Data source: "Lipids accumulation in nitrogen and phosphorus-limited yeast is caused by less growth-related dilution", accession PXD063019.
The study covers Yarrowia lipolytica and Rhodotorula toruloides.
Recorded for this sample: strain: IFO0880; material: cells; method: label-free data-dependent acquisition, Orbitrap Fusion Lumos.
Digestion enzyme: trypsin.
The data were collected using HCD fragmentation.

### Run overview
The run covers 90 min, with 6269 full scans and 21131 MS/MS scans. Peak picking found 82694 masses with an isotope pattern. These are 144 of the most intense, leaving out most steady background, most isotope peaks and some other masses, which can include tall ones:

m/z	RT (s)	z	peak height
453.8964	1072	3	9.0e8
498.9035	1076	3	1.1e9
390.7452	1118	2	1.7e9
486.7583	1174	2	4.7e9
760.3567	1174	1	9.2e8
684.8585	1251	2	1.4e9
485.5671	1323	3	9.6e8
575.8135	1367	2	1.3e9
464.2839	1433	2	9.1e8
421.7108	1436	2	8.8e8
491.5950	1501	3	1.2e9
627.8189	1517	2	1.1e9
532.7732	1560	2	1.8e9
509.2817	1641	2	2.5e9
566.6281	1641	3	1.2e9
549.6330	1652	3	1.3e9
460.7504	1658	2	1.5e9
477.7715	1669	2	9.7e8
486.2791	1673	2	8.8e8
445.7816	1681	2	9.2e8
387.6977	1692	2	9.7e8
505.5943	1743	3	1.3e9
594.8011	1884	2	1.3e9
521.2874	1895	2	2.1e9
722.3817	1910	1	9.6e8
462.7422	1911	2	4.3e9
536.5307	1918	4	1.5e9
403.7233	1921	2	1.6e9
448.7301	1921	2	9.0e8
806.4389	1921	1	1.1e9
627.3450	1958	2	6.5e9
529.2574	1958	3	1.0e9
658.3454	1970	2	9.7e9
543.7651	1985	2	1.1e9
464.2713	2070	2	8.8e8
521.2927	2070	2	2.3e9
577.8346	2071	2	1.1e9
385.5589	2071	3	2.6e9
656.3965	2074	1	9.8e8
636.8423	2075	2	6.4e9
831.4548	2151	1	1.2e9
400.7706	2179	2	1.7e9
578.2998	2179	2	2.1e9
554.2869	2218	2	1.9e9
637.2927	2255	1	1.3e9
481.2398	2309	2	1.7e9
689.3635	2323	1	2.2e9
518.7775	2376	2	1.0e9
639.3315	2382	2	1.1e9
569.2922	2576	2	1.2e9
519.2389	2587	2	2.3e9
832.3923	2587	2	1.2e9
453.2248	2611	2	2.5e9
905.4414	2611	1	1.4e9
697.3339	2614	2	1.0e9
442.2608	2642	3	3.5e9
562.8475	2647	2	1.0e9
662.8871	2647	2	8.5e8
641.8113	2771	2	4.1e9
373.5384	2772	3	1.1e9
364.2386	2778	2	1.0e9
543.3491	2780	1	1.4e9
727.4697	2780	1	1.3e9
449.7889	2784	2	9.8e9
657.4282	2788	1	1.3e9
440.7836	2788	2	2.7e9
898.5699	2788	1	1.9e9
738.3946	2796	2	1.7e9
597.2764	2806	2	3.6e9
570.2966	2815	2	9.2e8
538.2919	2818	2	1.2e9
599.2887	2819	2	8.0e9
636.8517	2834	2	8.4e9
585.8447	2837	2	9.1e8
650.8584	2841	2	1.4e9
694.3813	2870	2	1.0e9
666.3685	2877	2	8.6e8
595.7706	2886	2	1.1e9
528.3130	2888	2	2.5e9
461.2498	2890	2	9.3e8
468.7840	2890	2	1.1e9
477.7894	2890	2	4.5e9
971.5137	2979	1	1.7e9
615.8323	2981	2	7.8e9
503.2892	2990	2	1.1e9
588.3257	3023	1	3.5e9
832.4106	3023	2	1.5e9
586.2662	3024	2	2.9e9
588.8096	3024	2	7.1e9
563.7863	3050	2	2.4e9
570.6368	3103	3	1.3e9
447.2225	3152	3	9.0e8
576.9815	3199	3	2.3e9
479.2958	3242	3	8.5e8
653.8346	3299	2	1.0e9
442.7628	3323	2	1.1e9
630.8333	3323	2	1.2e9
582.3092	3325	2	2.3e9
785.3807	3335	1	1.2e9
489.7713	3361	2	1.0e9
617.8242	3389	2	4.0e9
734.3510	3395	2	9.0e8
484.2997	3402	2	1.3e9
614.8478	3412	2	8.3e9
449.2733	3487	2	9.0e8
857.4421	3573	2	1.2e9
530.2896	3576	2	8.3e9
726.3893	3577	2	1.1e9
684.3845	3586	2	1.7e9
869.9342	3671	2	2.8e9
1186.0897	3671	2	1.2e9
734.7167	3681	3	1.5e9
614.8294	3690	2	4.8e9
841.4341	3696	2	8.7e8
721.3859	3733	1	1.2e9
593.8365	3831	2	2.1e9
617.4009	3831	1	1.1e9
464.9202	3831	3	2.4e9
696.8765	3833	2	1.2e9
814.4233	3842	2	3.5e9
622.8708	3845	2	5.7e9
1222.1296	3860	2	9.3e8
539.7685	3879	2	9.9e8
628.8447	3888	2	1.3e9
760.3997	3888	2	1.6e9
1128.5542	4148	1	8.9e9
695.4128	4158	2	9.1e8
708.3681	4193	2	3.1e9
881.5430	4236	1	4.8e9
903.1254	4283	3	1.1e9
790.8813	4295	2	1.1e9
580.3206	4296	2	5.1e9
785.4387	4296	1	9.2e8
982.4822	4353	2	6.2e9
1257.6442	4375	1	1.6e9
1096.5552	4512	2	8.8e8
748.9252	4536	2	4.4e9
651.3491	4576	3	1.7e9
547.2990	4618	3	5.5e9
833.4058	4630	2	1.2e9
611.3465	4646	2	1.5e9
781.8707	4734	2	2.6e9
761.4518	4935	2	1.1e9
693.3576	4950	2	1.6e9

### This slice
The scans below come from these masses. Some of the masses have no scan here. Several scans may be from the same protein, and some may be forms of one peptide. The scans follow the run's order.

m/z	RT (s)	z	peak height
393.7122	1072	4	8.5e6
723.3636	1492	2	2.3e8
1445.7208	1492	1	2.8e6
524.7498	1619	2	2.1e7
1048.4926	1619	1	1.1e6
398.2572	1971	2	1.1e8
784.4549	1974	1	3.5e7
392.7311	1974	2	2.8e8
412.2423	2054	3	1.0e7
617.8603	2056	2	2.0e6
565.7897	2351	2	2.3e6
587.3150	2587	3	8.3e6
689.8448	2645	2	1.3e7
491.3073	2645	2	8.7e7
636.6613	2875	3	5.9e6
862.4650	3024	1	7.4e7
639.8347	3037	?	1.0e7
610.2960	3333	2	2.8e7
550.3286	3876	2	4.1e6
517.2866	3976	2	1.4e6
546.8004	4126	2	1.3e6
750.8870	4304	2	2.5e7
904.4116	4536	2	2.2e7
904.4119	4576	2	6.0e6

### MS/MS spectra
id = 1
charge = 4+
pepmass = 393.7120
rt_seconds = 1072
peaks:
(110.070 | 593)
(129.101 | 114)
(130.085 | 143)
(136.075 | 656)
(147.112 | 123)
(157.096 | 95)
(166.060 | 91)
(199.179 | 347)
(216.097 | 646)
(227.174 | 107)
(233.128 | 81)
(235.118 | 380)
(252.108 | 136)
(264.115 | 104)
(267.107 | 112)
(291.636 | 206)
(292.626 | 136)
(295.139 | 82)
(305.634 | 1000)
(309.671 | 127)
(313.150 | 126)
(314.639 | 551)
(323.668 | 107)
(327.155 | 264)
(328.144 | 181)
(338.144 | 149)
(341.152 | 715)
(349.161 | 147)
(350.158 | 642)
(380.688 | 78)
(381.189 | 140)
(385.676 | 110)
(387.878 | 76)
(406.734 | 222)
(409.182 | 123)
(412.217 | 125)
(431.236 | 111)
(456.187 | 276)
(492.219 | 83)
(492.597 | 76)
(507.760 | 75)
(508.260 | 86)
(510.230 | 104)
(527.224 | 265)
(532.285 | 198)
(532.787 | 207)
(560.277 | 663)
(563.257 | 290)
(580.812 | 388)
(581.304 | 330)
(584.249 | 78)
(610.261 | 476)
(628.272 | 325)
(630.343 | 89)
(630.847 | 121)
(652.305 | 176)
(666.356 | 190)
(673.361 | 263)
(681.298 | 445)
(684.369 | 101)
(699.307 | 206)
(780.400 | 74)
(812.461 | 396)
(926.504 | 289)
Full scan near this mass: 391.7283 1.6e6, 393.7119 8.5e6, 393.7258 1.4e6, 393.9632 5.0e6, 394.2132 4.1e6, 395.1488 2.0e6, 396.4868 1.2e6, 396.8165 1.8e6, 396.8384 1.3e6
Matched peaks: y1+ +K 147.112, y7+ 812.461, y7++ 406.734, y8+ +N 926.504, y9++ +H 532.285, y10++ +P 580.812, y11++ +V 630.343, b3+ +PSQ 313.150, b4+ +V 412.217, b6++ +PH 323.668, b7++ +N 380.688, y1-H2O+ 129.101, y1-NH3+ 130.085, b3-H2O+ 295.139, a2+ 157.096, immonium H 110.070, y9++ isotope 532.787, y11++ isotope 630.847
Interpretation: PSQVPHNPTRPVDK
Match confidence: 0.90
From: a variant or close relative of BY PROTMAP: gi|630343015|ref|XP_007860808.1| ANTH-domain-containing protein [Gloeophyllum trabeum ATCC 11539] gi|521730305|gb|EPQ60388.1| ANTH-domain-containing protein [Gloeophyllum trabeum ATCC 1... (FGENESH: predicted gene_5.306, A0A0K3CEC7)

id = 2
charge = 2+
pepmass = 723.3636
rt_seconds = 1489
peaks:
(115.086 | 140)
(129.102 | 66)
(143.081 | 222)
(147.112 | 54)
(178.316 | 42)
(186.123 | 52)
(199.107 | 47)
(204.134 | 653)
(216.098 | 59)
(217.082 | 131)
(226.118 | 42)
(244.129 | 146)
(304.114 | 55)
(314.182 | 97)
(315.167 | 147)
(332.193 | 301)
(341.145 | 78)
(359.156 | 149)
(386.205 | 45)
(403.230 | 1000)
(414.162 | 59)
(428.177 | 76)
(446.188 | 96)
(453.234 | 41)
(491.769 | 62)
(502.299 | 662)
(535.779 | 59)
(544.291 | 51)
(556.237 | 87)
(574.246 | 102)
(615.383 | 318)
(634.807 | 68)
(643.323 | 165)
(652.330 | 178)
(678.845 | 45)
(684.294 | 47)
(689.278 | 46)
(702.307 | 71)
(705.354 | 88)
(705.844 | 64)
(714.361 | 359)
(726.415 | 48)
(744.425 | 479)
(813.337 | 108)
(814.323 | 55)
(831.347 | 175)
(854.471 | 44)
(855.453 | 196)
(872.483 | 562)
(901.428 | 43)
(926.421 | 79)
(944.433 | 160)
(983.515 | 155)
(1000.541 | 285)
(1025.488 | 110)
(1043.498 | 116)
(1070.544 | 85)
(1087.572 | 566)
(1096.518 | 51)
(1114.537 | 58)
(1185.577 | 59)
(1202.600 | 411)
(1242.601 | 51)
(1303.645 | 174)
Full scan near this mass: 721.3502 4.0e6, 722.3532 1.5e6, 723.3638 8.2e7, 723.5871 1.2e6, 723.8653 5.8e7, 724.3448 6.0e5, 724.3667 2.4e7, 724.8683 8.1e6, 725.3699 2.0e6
Matched peaks: y1+ +K 147.112, y2+ +G 204.134, y3+ +Q 332.193, y4+ +A 403.230, y5+ +V 502.299, y6+ +I 615.383, y7+ +E 744.425, y8+ +Q 872.483, y9+ +Q 1000.541, y10+ +S 1087.572, y10++ 544.291, y11+ +D 1202.600, y12+ +T 1303.645, y12++ 652.330, b2+ +AA 143.081, b3+ +T 244.129, b4+ +D 359.156, b5+ +S 446.188, b6+ +Q 574.246, b7+ +Q 702.307, b8+ +E 831.347, b9+ +I 944.433, b10+ +V 1043.498, b11+ +A 1114.537, b12+ +Q 1242.601, y1-H2O+ 129.102, y2-H2O+ 186.123, y3-H2O+ 314.182, y3-NH3+ 315.167, y4-NH3+ 386.205, y7-H2O+ 726.415, y8-H2O+ 854.471, y8-NH3+ 855.453, y9-NH3+ 983.515, y9-H2O++ 491.769, y10-NH3+ 1070.544, y10-NH3++ 535.779, y11-NH3+ 1185.577, y12-H2O++ 643.323, y13-H2O++ 678.845, b3-H2O+ 226.118, b4-H2O+ 341.145, b5-H2O+ 428.177, b6-H2O+ 556.237, b7-H2O+ 684.294, b8-H2O+ 813.337, b8-NH3+ 814.323, b9-H2O+ 926.421, b10-H2O+ 1025.488, b11-H2O+ 1096.518, a2+ 115.086, prec-H2O++ 714.361, int. SQ 216.098, int. TD 217.082, int. TDS 304.114
Interpretation: AATDSQQEIVAQGK
Match confidence: 0.99
From: BY PROTMAP: gi|630343015|ref|XP_007860808.1| ANTH-domain-containing protein [Gloeophyllum trabeum ATCC 11539] gi|521730305|gb|EPQ60388.1| ANTH-domain-containing protein [Gloeophyllum trabeum ATCC 1... (FGENESH: predicted gene_5.306, A0A0K3CEC7)

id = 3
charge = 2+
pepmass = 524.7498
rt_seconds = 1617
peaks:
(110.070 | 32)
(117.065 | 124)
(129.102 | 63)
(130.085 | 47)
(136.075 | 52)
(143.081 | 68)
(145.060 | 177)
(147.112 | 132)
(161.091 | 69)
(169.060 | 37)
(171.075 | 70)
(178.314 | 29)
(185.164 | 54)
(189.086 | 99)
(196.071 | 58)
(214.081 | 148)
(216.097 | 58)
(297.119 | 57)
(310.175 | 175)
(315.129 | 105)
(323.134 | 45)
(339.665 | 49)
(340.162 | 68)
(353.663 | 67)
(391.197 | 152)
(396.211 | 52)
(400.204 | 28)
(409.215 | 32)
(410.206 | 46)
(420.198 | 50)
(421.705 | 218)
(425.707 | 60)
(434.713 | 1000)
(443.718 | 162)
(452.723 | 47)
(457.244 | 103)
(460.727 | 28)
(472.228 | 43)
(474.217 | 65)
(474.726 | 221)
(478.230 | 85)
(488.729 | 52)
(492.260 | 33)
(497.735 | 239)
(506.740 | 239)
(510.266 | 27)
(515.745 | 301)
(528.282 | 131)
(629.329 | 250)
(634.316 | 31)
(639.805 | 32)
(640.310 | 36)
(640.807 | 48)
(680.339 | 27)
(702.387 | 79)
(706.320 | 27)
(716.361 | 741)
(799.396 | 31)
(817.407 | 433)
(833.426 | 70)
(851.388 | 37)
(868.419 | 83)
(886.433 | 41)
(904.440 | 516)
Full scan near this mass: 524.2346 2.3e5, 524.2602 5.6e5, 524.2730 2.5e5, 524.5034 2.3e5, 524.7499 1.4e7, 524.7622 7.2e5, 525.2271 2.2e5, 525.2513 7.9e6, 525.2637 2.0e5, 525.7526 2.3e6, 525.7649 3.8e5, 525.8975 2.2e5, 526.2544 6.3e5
Matched peaks: y1+ +K 147.112, y2+ +Y 310.175, y3+ +F 457.244, y4+ +A 528.282, y5+ +T 629.329, y6+ +S 716.361, y7+ +T 817.407, y8+ +S 904.440, y8++ 452.723, b2+ +GS 145.060, y1-H2O+ 129.102, y1-NH3+ 130.085, y7-H2O+ 799.396, y7-H2O++ 400.204, y8-H2O+ 886.433, y8-H2O++ 443.718, b3-H2O+ 214.081, b4-H2O+ 315.129, a2+ 117.065, prec-H2O++ 515.745, int. ST-CO 161.091, int. ST-H2O 171.075, int. ST 189.086, immonium Y 136.075
Interpretation: GSSTSTAFYK
Match confidence: 0.99
From: BY PROTMAP: gi|630343015|ref|XP_007860808.1| ANTH-domain-containing protein [Gloeophyllum trabeum ATCC 11539] gi|521730305|gb|EPQ60388.1| ANTH-domain-containing protein [Gloeophyllum trabeum ATCC 1... (FGENESH: predicted gene_5.306, A0A0K3CEC7)

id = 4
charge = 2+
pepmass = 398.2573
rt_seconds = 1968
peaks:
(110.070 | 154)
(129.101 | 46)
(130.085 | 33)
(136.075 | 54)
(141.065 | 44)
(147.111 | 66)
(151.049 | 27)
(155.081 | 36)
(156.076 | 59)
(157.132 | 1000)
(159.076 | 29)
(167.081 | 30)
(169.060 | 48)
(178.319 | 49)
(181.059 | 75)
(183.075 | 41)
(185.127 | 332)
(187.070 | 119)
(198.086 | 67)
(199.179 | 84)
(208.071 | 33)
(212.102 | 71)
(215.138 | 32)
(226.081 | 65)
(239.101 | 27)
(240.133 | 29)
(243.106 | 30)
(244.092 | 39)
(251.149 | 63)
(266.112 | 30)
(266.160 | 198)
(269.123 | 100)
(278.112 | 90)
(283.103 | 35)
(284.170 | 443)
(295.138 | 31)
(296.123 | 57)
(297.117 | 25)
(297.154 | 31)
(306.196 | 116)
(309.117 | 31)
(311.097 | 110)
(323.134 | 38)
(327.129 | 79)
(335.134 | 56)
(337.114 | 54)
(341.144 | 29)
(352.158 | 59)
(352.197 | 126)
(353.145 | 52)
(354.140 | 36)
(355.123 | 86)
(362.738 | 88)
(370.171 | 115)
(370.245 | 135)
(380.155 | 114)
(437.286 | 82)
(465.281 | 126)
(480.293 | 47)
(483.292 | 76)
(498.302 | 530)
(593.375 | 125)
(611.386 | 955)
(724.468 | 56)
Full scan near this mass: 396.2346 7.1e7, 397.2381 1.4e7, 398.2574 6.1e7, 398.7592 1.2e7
Matched peaks: y1+ +K 147.111, y2+ +H 284.170, y4+ +TI 498.302, y5+ +I 611.386, y5++ 306.196, y6+ +L 724.468, y6++ 362.738, b2+ +AL 185.127, y1-H2O+ 129.101, y1-NH3+ 130.085, y2-H2O+ 266.160, y4-H2O+ 480.293, y5-H2O+ 593.375, a2+ 157.132, int. IT 215.138, int. IH 251.149, int. TIH 352.197, int. ITIH 465.281, immonium H 110.070
Interpretation: ALITIHK
Match confidence: 0.95
From: BY PROTMAP: gi|630343015|ref|XP_007860808.1| ANTH-domain-containing protein [Gloeophyllum trabeum ATCC 11539] gi|521730305|gb|EPQ60388.1| ANTH-domain-containing protein [Gloeophyllum trabeum ATCC 1... (FGENESH: predicted gene_5.306, A0A0K3CEC7)

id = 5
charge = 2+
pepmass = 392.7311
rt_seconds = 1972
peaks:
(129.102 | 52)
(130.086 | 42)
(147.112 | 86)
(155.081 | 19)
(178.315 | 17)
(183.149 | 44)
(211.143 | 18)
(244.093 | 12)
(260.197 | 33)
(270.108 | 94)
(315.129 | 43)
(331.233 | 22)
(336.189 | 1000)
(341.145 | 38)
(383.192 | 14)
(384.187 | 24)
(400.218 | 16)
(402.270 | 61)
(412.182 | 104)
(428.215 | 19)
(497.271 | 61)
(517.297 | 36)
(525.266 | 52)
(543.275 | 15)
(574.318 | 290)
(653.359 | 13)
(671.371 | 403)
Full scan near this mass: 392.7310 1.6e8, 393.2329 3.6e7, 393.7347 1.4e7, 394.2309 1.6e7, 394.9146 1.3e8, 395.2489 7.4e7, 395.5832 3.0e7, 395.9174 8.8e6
Matched peaks: y1+ +K 147.112, y2+ +L 260.197, y3+ +A 331.233, y4+ +A 402.270, y5+ +D 517.297, y6+ +G 574.318, y7+ +P 671.371, y7++ 336.189, b2+ +LP 211.143, b4+ +GD 383.192, b6+ +AA 525.266, y1-H2O+ 129.102, y1-NH3+ 130.086, y7-H2O+ 653.359, a2+ 183.149, a6+ 497.271, int. PG 155.081, int. GDA 244.093, int. PGD 270.108, int. GDAA 315.129, int. PGDA 341.145, int. PGDAA 412.182
Interpretation: LPGDAALK
Match confidence: 0.99
From: BY PROTMAP: gi|630343015|ref|XP_007860808.1| ANTH-domain-containing protein [Gloeophyllum trabeum ATCC 11539] gi|521730305|gb|EPQ60388.1| ANTH-domain-containing protein [Gloeophyllum trabeum ATCC 1... (FGENESH: predicted gene_5.306, A0A0K3CEC7)

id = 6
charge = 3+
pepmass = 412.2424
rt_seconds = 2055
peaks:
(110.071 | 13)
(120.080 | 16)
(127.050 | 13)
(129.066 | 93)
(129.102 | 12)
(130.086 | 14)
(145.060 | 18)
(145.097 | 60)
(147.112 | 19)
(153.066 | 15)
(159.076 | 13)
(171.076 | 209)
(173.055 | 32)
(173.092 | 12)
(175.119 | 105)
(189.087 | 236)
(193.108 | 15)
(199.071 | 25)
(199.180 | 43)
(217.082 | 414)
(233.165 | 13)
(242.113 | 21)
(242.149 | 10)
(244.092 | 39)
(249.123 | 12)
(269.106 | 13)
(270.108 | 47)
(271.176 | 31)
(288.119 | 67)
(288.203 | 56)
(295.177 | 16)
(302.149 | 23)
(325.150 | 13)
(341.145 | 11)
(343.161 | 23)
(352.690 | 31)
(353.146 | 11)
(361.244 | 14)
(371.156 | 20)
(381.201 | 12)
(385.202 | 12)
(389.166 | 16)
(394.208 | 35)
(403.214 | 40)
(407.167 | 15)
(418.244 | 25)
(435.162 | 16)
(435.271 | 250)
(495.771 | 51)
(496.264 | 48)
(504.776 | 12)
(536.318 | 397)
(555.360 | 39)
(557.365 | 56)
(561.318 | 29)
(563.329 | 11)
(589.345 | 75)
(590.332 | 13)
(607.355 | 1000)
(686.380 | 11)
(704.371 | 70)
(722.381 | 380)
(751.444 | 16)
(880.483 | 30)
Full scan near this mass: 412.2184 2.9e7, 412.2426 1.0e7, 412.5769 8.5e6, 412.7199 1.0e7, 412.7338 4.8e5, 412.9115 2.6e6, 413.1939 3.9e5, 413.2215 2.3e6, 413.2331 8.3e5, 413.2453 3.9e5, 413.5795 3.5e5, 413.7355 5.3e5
Matched peaks: y1+ +K 147.112, y3+ +TL 361.244, y5+ +PV 557.365, y7+ +GH 751.444, y8+ +E 880.483, y9++ +Q 504.776, y10++ +L 561.318, y1-H2O+ 129.102, y1-NH3+ 130.086, y9-H2O++ 495.771, y9-NH3++ 496.264, a2+ 199.180, immonium H 110.071
Interpretation: ILQEGHPVTLK
Match confidence: 0.90
From: BY PROTMAP: gi|630343015|ref|XP_007860808.1| ANTH-domain-containing protein [Gloeophyllum trabeum ATCC 11539] gi|521730305|gb|EPQ60388.1| ANTH-domain-containing protein [Gloeophyllum trabeum ATCC 1... (FGENESH: predicted gene_5.306, A0A0K3CEC7)
Probably mixed in: TDATFIR, 2+, precursor 412.22. Ions: y1+ 175.119, b2+ 217.082, b3+ 288.119, y2+ 288.203, b4+ 389.166, y3+ 435.271, y4+ 536.318, y5+ 607.355, y6+ 722.381

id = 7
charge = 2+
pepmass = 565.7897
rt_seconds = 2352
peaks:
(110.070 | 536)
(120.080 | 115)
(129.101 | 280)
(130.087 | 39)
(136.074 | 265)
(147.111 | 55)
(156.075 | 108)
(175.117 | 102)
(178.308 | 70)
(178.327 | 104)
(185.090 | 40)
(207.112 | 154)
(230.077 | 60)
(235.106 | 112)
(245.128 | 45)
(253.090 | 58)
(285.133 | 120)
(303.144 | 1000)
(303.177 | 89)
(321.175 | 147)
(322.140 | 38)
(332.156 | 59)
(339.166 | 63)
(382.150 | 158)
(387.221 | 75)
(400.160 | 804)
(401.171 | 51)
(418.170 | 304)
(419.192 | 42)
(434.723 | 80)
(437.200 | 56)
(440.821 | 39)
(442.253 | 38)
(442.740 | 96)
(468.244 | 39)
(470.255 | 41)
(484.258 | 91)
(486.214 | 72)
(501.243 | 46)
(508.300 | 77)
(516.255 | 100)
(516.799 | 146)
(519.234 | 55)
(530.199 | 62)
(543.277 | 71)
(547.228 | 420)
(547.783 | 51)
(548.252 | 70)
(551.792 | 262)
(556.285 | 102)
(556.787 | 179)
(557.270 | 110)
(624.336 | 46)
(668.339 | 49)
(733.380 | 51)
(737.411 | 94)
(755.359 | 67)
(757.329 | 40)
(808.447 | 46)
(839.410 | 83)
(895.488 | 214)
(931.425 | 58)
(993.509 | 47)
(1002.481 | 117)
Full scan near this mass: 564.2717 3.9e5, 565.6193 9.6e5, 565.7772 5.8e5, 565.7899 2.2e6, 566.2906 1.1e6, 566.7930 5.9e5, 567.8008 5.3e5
Matched peaks: none
Interpretation: no confident match

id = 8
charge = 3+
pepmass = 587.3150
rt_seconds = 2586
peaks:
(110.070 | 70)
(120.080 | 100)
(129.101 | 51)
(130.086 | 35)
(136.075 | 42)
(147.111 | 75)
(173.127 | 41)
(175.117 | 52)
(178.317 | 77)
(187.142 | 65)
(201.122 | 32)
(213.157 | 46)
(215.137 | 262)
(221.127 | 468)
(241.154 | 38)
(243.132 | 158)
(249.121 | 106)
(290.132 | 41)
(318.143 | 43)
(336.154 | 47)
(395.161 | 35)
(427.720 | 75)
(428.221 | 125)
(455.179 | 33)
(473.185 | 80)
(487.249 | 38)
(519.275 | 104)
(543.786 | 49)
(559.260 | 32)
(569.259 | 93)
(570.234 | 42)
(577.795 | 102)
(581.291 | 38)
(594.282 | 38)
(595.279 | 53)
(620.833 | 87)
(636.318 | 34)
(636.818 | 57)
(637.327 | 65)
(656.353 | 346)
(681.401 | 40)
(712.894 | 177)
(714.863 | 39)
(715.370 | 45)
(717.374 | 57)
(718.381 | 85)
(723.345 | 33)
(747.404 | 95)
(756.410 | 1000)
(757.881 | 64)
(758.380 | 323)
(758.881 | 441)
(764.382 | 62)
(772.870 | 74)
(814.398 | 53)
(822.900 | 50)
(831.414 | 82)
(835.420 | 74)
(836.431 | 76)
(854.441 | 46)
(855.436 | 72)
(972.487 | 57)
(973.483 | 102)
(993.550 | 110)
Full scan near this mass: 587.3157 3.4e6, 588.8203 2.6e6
Matched peaks: y1+ +K 147.111, y5+ 519.275, y8+ +PSQ 831.414, y12++ 620.833, y13++ +A 656.353, y14++ +I 712.894, y15++ +S 756.410, b2+ +TF 249.121, b3+ +S 336.154, y1-H2O+ 129.101, y1-NH3+ 130.086, y8-NH3+ 814.398, y15-H2O++ 747.404, b3-H2O+ 318.143, a2+ 221.127, int. SI-CO 173.127, int. SI 201.122, immonium F 120.080
Interpretation: TFSIAGRPVPSQPSSTK
Match confidence: 0.90
From: FGENESH: predicted gene_4.215 protein (FGENESH: predicted gene_4.215, A0A0K3CCD9)
Probably mixed in: LESGVADIHAAVSGSSTR, 3+, precursor 586.30. Ions: y1+ 175.117, b2+ 243.132, y6+ 594.282, y8+ 764.382, y9+ 835.420, y10+ 972.487

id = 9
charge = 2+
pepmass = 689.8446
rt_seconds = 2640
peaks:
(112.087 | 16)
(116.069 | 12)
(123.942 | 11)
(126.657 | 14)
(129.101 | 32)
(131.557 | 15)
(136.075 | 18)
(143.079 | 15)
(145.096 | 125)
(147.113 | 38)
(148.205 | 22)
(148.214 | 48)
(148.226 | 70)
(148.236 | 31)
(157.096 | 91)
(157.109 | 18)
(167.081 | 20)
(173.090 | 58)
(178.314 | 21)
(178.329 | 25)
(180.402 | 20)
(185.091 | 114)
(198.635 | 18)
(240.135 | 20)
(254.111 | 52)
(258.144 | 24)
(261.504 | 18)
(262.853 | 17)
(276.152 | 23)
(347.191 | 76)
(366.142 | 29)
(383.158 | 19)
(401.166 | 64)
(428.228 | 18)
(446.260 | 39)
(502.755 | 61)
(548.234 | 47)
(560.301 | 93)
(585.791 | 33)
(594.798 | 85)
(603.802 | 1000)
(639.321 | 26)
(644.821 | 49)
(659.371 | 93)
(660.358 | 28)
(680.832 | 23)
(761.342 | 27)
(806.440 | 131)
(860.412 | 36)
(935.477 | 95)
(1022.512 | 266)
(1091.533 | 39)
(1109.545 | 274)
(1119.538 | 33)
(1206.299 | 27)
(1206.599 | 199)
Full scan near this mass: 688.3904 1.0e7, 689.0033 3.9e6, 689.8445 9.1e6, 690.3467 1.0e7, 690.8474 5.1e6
Matched peaks: y1+ +K 147.113, y2+ +E 276.152, y3+ +A 347.191, y4+ +V 446.260, y5+ +N 560.301, y6+ +V 659.371, y7+ +F 806.440, y8+ +E 935.477, y9+ +S 1022.512, y10+ +S 1109.545, y11+ +P 1206.599, y11++ 603.802, y12++ +A 639.321, b2+ +TA 173.090, y1-H2O+ 129.101, y2-H2O+ 258.144, y9-H2O++ 502.755, y10-H2O+ 1091.533, y11-H2O++ 594.798, a2+ 145.096, int. PS-CO 157.096, int. PS-H2O 167.081, int. PS 185.091, int. PSSE 401.166, int. PSSEF 548.234
Interpretation: TAPSSEFVNVAEK
Match confidence: 0.99
From: RHTO0S01e17788g1_1 (RHTO0S_01e17788g, A0A061ALN3)

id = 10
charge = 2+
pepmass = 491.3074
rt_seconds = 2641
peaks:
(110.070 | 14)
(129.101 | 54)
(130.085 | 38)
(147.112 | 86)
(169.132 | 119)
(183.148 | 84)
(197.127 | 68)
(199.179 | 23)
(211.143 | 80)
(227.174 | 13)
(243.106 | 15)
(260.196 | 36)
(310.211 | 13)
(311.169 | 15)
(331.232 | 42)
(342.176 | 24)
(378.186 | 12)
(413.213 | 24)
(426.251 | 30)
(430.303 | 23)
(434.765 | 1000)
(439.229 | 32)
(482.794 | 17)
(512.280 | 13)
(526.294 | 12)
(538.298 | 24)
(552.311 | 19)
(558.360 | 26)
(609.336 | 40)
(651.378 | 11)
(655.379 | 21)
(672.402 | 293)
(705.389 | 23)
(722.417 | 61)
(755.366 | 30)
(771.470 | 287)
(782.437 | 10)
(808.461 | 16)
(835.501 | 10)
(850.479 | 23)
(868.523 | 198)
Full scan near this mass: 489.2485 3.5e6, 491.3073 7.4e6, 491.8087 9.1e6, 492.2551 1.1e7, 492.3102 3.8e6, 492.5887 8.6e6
Matched peaks: y1+ +K 147.112, y2+ +L 260.196, y3+ +A 331.232, y4+ +V 430.303, y5+ +Q 558.360, y6+ +N 672.402, y7+ +V 771.470, y8+ +P 868.523, y8++ 434.765, b2+ +LP 211.143, b3+ +V 310.211, b5+ +NQ 552.311, b6+ +V 651.378, b7+ +A 722.417, b8+ +L 835.501, y1-H2O+ 129.101, y1-NH3+ 130.085, y6-NH3+ 655.379, y8-NH3++ 426.251, b7-NH3+ 705.389, a2+ 183.148, prec-NH3++ 482.794, int. PV-CO 169.132, int. PV 197.127, int. NQ 243.106, int. PVN 311.169, int. VNQ 342.176, int. NQVA 413.213, int. PVNQ 439.229, int. PVNQV 538.298, int. PVNQVA 609.336
Interpretation: LPVNQVALK
Match confidence: 0.99
From: Serine/threonine-protein kinase TOR (FGENESH: predicted gene_2.130, A0A0K3C9A5)

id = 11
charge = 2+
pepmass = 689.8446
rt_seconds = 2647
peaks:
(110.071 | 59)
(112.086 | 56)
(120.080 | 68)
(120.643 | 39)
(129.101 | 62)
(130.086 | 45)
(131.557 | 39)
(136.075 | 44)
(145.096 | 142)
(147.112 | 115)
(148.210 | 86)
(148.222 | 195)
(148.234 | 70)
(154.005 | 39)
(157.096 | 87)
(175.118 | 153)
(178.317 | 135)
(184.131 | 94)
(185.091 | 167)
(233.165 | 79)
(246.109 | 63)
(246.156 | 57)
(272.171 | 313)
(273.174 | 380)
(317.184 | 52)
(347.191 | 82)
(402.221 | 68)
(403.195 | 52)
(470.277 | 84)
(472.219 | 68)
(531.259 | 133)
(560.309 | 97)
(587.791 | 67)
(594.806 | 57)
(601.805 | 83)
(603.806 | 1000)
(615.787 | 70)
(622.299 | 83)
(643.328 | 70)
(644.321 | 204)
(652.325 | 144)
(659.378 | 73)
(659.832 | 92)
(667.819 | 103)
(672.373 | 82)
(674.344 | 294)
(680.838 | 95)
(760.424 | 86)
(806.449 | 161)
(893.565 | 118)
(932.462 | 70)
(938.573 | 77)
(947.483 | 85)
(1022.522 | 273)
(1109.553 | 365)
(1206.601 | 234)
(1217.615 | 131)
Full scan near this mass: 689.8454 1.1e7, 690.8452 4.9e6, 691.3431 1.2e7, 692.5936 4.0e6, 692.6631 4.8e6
Same precursor as scan 9 and at about the same time. Recurring here: scan 9's y3+, y5+, y6+, y7+, y9+, y10+, y11+ and y11++.
Matched peaks: y1+ +K 147.112, y3+ +AE 347.191, y5+ +NV 560.309, y6+ +V 659.378, y7+ +F 806.449, y9+ +SE 1022.522, y10+ +S 1109.553, y11+ +P 1206.601, y11++ 603.806, y1-NH3+ 130.086, y11-H2O++ 594.806, a2+ 145.096, prec-H2O++ 680.838, immonium F 120.080
Interpretation: TAPSSEFVNVAEK
Match confidence: 0.99
From: RHTO0S01e17788g1_1 (RHTO0S_01e17788g, A0A061ALN3)

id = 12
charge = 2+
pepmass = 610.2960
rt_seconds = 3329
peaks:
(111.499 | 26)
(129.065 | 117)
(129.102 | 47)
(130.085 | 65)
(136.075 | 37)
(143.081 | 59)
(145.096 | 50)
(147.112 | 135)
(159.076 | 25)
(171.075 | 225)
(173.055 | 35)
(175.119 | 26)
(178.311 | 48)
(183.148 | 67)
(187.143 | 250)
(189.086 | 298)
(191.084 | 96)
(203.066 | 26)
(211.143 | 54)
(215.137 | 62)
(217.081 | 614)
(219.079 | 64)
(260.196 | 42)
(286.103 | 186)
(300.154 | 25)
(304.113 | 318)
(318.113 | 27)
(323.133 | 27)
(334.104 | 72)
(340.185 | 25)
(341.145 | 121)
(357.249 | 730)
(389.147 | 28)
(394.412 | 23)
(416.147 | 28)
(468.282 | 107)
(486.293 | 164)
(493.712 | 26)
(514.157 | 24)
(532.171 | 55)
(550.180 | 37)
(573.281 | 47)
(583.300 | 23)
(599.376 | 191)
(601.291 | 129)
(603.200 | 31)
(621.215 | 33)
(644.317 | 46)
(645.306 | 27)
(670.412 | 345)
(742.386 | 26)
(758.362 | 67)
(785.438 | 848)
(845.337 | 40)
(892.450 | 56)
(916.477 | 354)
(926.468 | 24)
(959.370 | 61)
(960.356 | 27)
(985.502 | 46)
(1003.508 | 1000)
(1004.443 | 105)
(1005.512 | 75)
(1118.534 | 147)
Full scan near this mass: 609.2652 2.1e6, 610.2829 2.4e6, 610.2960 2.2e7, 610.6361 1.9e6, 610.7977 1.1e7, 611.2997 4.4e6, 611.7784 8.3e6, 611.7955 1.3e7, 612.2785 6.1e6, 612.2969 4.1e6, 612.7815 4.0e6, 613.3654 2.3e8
Matched peaks: y1+ +K 147.112, y2+ +L 260.196, y3+ +P 357.249, y4+ +E 486.293, y5+ +L 599.376, y6+ +A 670.412, y7+ +D 785.438, y8+ +M 916.477, y9+ +S 1003.508, y10+ +D 1118.534, b2+ +TD 217.081, b3+ +S 304.113, b5+ +MD 550.180, b6+ +A 621.215, y1-H2O+ 129.102, y1-NH3+ 130.085, y4-H2O+ 468.282, y9-H2O+ 985.502, b3-H2O+ 286.103, b5-H2O+ 532.171, b6-H2O+ 603.200, b8-H2O+ 845.337, a2+ 189.086, prec-H2O++ 601.291, int. PL-CO 183.148, int. SM-CO 191.084, int. DS 203.066, int. PL 211.143, int. SM 219.079, int. DAL 300.154, int. MDA 318.113, int. DSM 334.104, int. LEP 340.185
Interpretation: TDSMDALEPLK
Match confidence: 0.99
From: BY PROTMAP: gi|630343015|ref|XP_007860808.1| ANTH-domain-containing protein [Gloeophyllum trabeum ATCC 11539] gi|521730305|gb|EPQ60388.1| ANTH-domain-containing protein [Gloeophyllum trabeum ATCC 1... (FGENESH: predicted gene_5.306, A0A0K3CEC7)

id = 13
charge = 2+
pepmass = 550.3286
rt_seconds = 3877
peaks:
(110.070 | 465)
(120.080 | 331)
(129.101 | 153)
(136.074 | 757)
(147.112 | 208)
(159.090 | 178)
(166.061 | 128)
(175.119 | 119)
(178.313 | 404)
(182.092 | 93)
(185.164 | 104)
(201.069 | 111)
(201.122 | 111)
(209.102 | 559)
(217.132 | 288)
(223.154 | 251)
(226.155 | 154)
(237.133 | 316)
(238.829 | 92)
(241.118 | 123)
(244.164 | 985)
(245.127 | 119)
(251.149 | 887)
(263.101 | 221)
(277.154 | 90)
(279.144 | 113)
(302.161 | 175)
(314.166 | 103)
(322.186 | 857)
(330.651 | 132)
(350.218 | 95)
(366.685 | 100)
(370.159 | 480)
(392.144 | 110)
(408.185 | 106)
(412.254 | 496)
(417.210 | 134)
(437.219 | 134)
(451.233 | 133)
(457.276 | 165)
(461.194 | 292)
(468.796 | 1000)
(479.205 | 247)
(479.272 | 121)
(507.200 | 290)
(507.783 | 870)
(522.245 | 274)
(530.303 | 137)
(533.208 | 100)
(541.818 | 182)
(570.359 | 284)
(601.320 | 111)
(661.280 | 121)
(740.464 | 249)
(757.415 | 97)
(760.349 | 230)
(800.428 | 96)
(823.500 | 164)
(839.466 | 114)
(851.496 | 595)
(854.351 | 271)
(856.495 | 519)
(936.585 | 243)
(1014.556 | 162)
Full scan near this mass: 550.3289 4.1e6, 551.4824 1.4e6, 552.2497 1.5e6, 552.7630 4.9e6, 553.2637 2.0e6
Matched peaks: y1+ +K 147.112, y2+ +P 244.164, y4+ +NV 457.276, y5+ +I 570.359, y7+ +GL 740.464, y8+ +T(-18.01) 823.500, y8++ 412.254, y9+ +L 936.585, y9++ 468.796, b2+ +YL 277.154, b4+ +T(-18.01)G 417.210, b7+ +LIN 757.415, b8+ +V 856.495, y1-H2O+ 129.101, y2-H2O+ 226.155, b8-NH3+ 839.466, prec-NH3++ 541.818, immonium Y 136.074
Interpretation: YLT(-18.01)GLINVPK
Match confidence: 0.90
From: BY PROTMAP: gi|630343015|ref|XP_007860808.1| ANTH-domain-containing protein [Gloeophyllum trabeum ATCC 11539] gi|521730305|gb|EPQ60388.1| ANTH-domain-containing protein [Gloeophyllum trabeum ATCC 1... (FGENESH: predicted gene_5.306, A0A0K3CEC7)

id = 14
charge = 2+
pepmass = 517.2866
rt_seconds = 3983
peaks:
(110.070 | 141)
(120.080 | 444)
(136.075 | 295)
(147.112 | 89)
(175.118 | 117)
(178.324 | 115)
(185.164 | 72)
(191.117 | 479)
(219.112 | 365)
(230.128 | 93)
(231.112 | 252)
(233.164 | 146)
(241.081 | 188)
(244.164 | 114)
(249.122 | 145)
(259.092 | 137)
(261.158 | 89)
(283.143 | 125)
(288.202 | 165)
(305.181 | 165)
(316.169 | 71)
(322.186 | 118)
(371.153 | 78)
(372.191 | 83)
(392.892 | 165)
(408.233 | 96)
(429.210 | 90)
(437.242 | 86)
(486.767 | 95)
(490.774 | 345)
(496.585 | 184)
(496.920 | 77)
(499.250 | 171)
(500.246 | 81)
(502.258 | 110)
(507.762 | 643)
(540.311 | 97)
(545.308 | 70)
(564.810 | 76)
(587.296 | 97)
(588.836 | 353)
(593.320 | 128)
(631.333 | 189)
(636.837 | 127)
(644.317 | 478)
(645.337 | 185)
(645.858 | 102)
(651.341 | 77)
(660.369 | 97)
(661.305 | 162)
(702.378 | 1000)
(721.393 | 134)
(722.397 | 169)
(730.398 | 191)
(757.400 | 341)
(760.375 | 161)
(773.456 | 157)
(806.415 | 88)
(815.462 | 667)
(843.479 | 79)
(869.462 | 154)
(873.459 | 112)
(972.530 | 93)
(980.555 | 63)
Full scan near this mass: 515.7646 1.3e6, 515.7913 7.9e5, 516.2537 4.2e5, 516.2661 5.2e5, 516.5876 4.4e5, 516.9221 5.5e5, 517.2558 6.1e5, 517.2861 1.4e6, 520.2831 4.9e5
Matched peaks: y1+ +R 175.118, y2+ +L 288.202, y6+ 702.378, y7+ +I 815.462, y7++ 408.233, b2+ +AF 219.112, b6+ 631.333, b5-H2O+ 500.246, a2+ 191.117, immonium F 120.080
Interpretation: AFIGEIDLR
Match confidence: 0.95
From: tRNA (guanine(10)-N(2))-methyltransferase (AAT19DRAFT_13997, A0A2T0AAF0)

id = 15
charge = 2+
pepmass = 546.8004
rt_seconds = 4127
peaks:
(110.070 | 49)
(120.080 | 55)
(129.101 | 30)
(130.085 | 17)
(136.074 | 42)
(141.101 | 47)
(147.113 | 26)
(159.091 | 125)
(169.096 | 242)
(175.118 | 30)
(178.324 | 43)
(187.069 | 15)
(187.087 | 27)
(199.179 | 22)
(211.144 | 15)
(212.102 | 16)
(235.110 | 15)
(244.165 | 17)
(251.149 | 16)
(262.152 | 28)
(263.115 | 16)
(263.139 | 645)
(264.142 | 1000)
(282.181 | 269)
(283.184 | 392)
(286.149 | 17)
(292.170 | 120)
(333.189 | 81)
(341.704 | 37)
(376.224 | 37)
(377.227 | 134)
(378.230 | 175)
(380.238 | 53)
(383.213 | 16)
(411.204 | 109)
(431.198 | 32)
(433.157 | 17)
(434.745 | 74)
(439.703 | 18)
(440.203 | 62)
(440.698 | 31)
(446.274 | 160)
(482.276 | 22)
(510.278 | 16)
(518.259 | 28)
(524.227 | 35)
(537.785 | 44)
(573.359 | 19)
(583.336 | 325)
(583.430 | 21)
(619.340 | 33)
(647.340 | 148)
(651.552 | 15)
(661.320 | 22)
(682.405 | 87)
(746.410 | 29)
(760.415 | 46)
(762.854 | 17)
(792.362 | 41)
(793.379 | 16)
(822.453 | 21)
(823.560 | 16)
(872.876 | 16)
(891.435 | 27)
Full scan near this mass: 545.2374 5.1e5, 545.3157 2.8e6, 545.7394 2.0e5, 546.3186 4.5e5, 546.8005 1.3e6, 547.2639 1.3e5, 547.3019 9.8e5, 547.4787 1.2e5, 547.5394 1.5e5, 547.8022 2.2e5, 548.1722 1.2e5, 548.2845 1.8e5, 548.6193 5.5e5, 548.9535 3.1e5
Matched peaks: y1+ +R 175.118, y2+ +S 262.152, y3+ +A 333.189, y4+ +L 446.274, y5+ +H 583.336, y5++ 292.170, y6+ +V 682.405, y6++ 341.704, y7++ +W 434.745, b3+ +(-17.03)-QIW 411.204, b4+ +V 510.278, b5+ +H 647.340, b6+ +L 760.415, y8-H2O++ 482.276, a3+ 383.213, a5+ 619.340, immonium H 110.070, immonium W 159.091
Interpretation: (-17.03)-QIWVHLASR
Match confidence: 0.99
From: FGENESH: predicted gene_4.215 protein (FGENESH: predicted gene_4.215, A0A0K3CCD9)

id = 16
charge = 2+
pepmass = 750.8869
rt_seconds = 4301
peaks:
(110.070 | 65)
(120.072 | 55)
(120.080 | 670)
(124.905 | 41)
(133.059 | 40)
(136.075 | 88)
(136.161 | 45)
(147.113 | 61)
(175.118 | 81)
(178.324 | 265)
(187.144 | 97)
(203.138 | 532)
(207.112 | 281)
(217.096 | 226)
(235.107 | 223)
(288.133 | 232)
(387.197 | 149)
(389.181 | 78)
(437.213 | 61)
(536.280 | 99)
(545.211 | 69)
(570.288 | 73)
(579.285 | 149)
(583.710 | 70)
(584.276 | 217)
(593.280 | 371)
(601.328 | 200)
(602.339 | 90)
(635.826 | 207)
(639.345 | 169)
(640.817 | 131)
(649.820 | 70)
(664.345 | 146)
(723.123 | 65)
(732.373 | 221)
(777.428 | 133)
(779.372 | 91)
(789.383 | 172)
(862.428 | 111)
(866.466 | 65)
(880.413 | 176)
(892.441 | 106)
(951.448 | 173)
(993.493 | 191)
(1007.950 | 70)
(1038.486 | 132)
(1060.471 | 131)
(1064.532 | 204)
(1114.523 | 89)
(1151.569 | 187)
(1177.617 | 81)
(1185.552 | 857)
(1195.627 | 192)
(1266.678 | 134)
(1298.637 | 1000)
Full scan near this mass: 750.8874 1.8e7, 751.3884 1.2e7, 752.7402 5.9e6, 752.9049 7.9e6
Matched peaks: y2+ +LA 203.138, y6+ 639.345, y8+ +QV 866.466, y11+ +TDL 1195.627, y12+ +A 1266.678, b2+ +FS 235.107, b8+ 862.428, b10+ +HD 1114.523, b11+ +A 1185.552, b11++ 593.280, b12+ +I 1298.637, b12++ 649.820, y11-H2O+ 1177.617, b2-H2O+ 217.096, b3-H2O+ 288.133, b4-H2O+ 389.181, b11-H2O++ 584.276, b12-H2O++ 640.817, a2+ 207.112, int. HDAI 437.213, immonium H 110.070, immonium F 120.080
Interpretation: FSATDLQVHDAILA
Match confidence: 0.99
From: BY PROTMAP: gi|630343015|ref|XP_007860808.1| ANTH-domain-containing protein [Gloeophyllum trabeum ATCC 11539] gi|521730305|gb|EPQ60388.1| ANTH-domain-containing protein [Gloeophyllum trabeum ATCC 1... (FGENESH: predicted gene_5.306, A0A0K3CEC7)

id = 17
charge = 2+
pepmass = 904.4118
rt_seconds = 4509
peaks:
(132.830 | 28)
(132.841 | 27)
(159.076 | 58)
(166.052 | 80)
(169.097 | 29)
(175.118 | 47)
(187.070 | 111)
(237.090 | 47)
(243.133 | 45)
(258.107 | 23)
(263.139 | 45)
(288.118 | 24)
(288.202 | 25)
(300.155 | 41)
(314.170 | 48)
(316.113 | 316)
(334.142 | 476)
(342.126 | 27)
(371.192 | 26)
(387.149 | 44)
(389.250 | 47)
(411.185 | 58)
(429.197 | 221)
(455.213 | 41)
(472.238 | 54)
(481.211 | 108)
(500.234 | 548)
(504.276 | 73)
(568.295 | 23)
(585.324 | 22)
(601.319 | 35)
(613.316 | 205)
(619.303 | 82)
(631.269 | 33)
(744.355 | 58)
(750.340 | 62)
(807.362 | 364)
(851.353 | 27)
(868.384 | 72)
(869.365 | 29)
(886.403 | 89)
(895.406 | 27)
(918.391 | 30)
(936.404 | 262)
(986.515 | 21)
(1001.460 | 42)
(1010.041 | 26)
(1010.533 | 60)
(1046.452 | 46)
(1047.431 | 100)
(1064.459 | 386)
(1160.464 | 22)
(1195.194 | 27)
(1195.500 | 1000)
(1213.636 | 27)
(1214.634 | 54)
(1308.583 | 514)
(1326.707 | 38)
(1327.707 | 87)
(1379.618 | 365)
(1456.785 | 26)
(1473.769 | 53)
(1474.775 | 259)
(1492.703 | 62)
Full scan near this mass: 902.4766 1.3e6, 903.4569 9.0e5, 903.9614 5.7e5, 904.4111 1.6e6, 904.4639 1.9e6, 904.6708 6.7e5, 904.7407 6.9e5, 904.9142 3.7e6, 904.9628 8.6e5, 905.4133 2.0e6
Matched peaks: y1+ +R 175.118, y2+ +I 288.202, y3+ +T 389.250, y4+ +D 504.276, y5+ +D 619.303, y6+ +M 750.340, y7+ +G 807.362, y8+ +E 936.404, y9+ +Q 1064.459, y10+ +M 1195.500, y11+ +I 1308.583, y12+ +A 1379.618, y13+ +L 1492.703, b2+ +DA 187.070, b3+ +E 316.113, b4+ +L 429.197, b5+ +A 500.234, b6+ +I 613.316, b7+ +M 744.355, b9+ +QE 1001.460, y8-H2O+ 918.391, y9-H2O+ 1046.452, y9-NH3+ 1047.431, b4-H2O+ 411.185, a2+ 159.076, a3+ 288.118, a5+ 472.238, a6+ 585.324, prec-H2O++ 895.406, int. EL 243.133, int. QE 258.107, int. AEL 314.170
Interpretation: DAELAIMQEGMDDTIR
Match confidence: 0.99
From: BY PROTMAP: gi|630343015|ref|XP_007860808.1| ANTH-domain-containing protein [Gloeophyllum trabeum ATCC 11539] gi|521730305|gb|EPQ60388.1| ANTH-domain-containing protein [Gloeophyllum trabeum ATCC 1... (FGENESH: predicted gene_5.306, A0A0K3CEC7)

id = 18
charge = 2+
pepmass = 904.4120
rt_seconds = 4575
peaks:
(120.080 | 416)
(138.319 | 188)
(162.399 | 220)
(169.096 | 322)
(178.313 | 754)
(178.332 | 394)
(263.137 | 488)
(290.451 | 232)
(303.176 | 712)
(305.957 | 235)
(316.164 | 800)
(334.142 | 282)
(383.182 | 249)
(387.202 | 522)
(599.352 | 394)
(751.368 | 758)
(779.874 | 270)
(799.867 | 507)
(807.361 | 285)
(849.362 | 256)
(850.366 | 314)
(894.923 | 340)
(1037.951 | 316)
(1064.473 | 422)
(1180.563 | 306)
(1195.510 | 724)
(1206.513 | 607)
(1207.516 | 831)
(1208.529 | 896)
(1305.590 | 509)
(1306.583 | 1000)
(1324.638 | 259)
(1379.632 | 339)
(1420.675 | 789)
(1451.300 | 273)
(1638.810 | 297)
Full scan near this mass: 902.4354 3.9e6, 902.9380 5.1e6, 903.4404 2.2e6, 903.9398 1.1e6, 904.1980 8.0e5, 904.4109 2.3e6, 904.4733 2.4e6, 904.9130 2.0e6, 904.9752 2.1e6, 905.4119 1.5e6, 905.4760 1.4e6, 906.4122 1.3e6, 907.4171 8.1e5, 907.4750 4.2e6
Same precursor as scan 17. The peaks in common include scan 17's y7+, y9+, y10+ and y12+.
Matched peaks: y7+ 807.361, y9+ +QE 1064.473, y10+ +M 1195.510, y12+ +AI 1379.632
Interpretation: DAELAIMQEGMDDTIR
Match confidence: 0.90
From: BY PROTMAP: gi|630343015|ref|XP_007860808.1| ANTH-domain-containing protein [Gloeophyllum trabeum ATCC 11539] gi|521730305|gb|EPQ60388.1| ANTH-domain-containing protein [Gloeophyllum trabeum ATCC 1... (FGENESH: predicted gene_5.306, A0A0K3CEC7)

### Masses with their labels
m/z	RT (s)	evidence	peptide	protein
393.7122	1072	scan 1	PSQVPHNPTRPVDK	a variant or close relative of BY PROTMAP: gi|630343015|ref|XP_007860808.1| ANTH-domain-containing protein [Gloeophyllum trabeum ATCC 11539] gi|521730305|gb|EPQ60388.1| ANTH-domain-containing protein [Gloeophyllum trabeum ATCC 1... (A0A0K3CEC7)
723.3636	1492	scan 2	AATDSQQEIVAQGK	BY PROTMAP: gi|630343015|ref|XP_007860808.1| ANTH-domain-containing protein [Gloeophyllum trabeum ATCC 11539] gi|521730305|gb|EPQ60388.1| ANTH-domain-containing protein [Gloeophyllum trabeum ATCC 1... (A0A0K3CEC7)
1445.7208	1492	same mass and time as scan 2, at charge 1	AATDSQQEIVAQGK	BY PROTMAP: gi|630343015|ref|XP_007860808.1| ANTH-domain-containing protein [Gloeophyllum trabeum ATCC 11539] gi|521730305|gb|EPQ60388.1| ANTH-domain-containing protein [Gloeophyllum trabeum ATCC 1... (A0A0K3CEC7)
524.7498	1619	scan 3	GSSTSTAFYK	BY PROTMAP: gi|630343015|ref|XP_007860808.1| ANTH-domain-containing protein [Gloeophyllum trabeum ATCC 11539] gi|521730305|gb|EPQ60388.1| ANTH-domain-containing protein [Gloeophyllum trabeum ATCC 1... (A0A0K3CEC7)
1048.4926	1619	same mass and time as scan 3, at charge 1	GSSTSTAFYK	BY PROTMAP: gi|630343015|ref|XP_007860808.1| ANTH-domain-containing protein [Gloeophyllum trabeum ATCC 11539] gi|521730305|gb|EPQ60388.1| ANTH-domain-containing protein [Gloeophyllum trabeum ATCC 1... (A0A0K3CEC7)
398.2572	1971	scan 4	ALITIHK	BY PROTMAP: gi|630343015|ref|XP_007860808.1| ANTH-domain-containing protein [Gloeophyllum trabeum ATCC 11539] gi|521730305|gb|EPQ60388.1| ANTH-domain-containing protein [Gloeophyllum trabeum ATCC 1... (A0A0K3CEC7)
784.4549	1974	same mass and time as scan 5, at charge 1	LPGDAALK	BY PROTMAP: gi|630343015|ref|XP_007860808.1| ANTH-domain-containing protein [Gloeophyllum trabeum ATCC 11539] gi|521730305|gb|EPQ60388.1| ANTH-domain-containing protein [Gloeophyllum trabeum ATCC 1... (A0A0K3CEC7)
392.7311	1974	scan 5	LPGDAALK	BY PROTMAP: gi|630343015|ref|XP_007860808.1| ANTH-domain-containing protein [Gloeophyllum trabeum ATCC 11539] gi|521730305|gb|EPQ60388.1| ANTH-domain-containing protein [Gloeophyllum trabeum ATCC 1... (A0A0K3CEC7)
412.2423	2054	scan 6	ILQEGHPVTLK	BY PROTMAP: gi|630343015|ref|XP_007860808.1| ANTH-domain-containing protein [Gloeophyllum trabeum ATCC 11539] gi|521730305|gb|EPQ60388.1| ANTH-domain-containing protein [Gloeophyllum trabeum ATCC 1... (A0A0K3CEC7)
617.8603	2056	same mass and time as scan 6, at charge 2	ILQEGHPVTLK	BY PROTMAP: gi|630343015|ref|XP_007860808.1| ANTH-domain-containing protein [Gloeophyllum trabeum ATCC 11539] gi|521730305|gb|EPQ60388.1| ANTH-domain-containing protein [Gloeophyllum trabeum ATCC 1... (A0A0K3CEC7)
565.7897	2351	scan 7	unassigned	-
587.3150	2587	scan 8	TFSIAGRPVPSQPSSTK	FGENESH: predicted gene_4.215 protein (A0A0K3CCD9)
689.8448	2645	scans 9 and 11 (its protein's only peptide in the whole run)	TAPSSEFVNVAEK	RHTO0S01e17788g1_1 (A0A061ALN3) (rests on one peptide)
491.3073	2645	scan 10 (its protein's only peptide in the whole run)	LPVNQVALK	Serine/threonine-protein kinase TOR (A0A0K3C9A5) (rests on one peptide)
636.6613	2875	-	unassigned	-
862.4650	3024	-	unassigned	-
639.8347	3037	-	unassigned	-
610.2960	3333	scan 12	TDSMDALEPLK	BY PROTMAP: gi|630343015|ref|XP_007860808.1| ANTH-domain-containing protein [Gloeophyllum trabeum ATCC 11539] gi|521730305|gb|EPQ60388.1| ANTH-domain-containing protein [Gloeophyllum trabeum ATCC 1... (A0A0K3CEC7)
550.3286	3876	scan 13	YLT(-18.01)GLINVPK	BY PROTMAP: gi|630343015|ref|XP_007860808.1| ANTH-domain-containing protein [Gloeophyllum trabeum ATCC 11539] gi|521730305|gb|EPQ60388.1| ANTH-domain-containing protein [Gloeophyllum trabeum ATCC 1... (A0A0K3CEC7)
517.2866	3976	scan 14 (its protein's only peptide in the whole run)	AFIGEIDLR	tRNA (guanine(10)-N(2))-methyltransferase (A0A2T0AAF0) (rests on one peptide)
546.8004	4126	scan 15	(-17.03)-QIWVHLASR	FGENESH: predicted gene_4.215 protein (A0A0K3CCD9)
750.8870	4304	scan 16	FSATDLQVHDAILA	BY PROTMAP: gi|630343015|ref|XP_007860808.1| ANTH-domain-containing protein [Gloeophyllum trabeum ATCC 11539] gi|521730305|gb|EPQ60388.1| ANTH-domain-containing protein [Gloeophyllum trabeum ATCC 1... (A0A0K3CEC7)
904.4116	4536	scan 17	DAELAIMQEGMDDTIR	BY PROTMAP: gi|630343015|ref|XP_007860808.1| ANTH-domain-containing protein [Gloeophyllum trabeum ATCC 11539] gi|521730305|gb|EPQ60388.1| ANTH-domain-containing protein [Gloeophyllum trabeum ATCC 1... (A0A0K3CEC7)
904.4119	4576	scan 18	DAELAIMQEGMDDTIR	BY PROTMAP: gi|630343015|ref|XP_007860808.1| ANTH-domain-containing protein [Gloeophyllum trabeum ATCC 11539] gi|521730305|gb|EPQ60388.1| ANTH-domain-containing protein [Gloeophyllum trabeum ATCC 1... (A0A0K3CEC7)

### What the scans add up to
- Scans 1, 2, 3, 4, 5, 6, 12, 13, 16, 17 and 18: 10 peptides of BY PROTMAP: gi|630343015|ref|XP_007860808.1| ANTH-domain-containing protein [Gloeophyllum trabeum ATCC 11539] gi|521730305|gb|EPQ60388.1| ANTH-domain-containing protein [Gloeophyllum trabeum ATCC 1... (FGENESH: predicted gene_5.306, A0A0K3CEC7) or of its close relatives.
- Scans 8 and 15: 2 peptides of FGENESH: predicted gene_4.215 protein (FGENESH: predicted gene_4.215, A0A0K3CCD9). These scans cover residues 104-112 and 934-950 of its 2233 residues.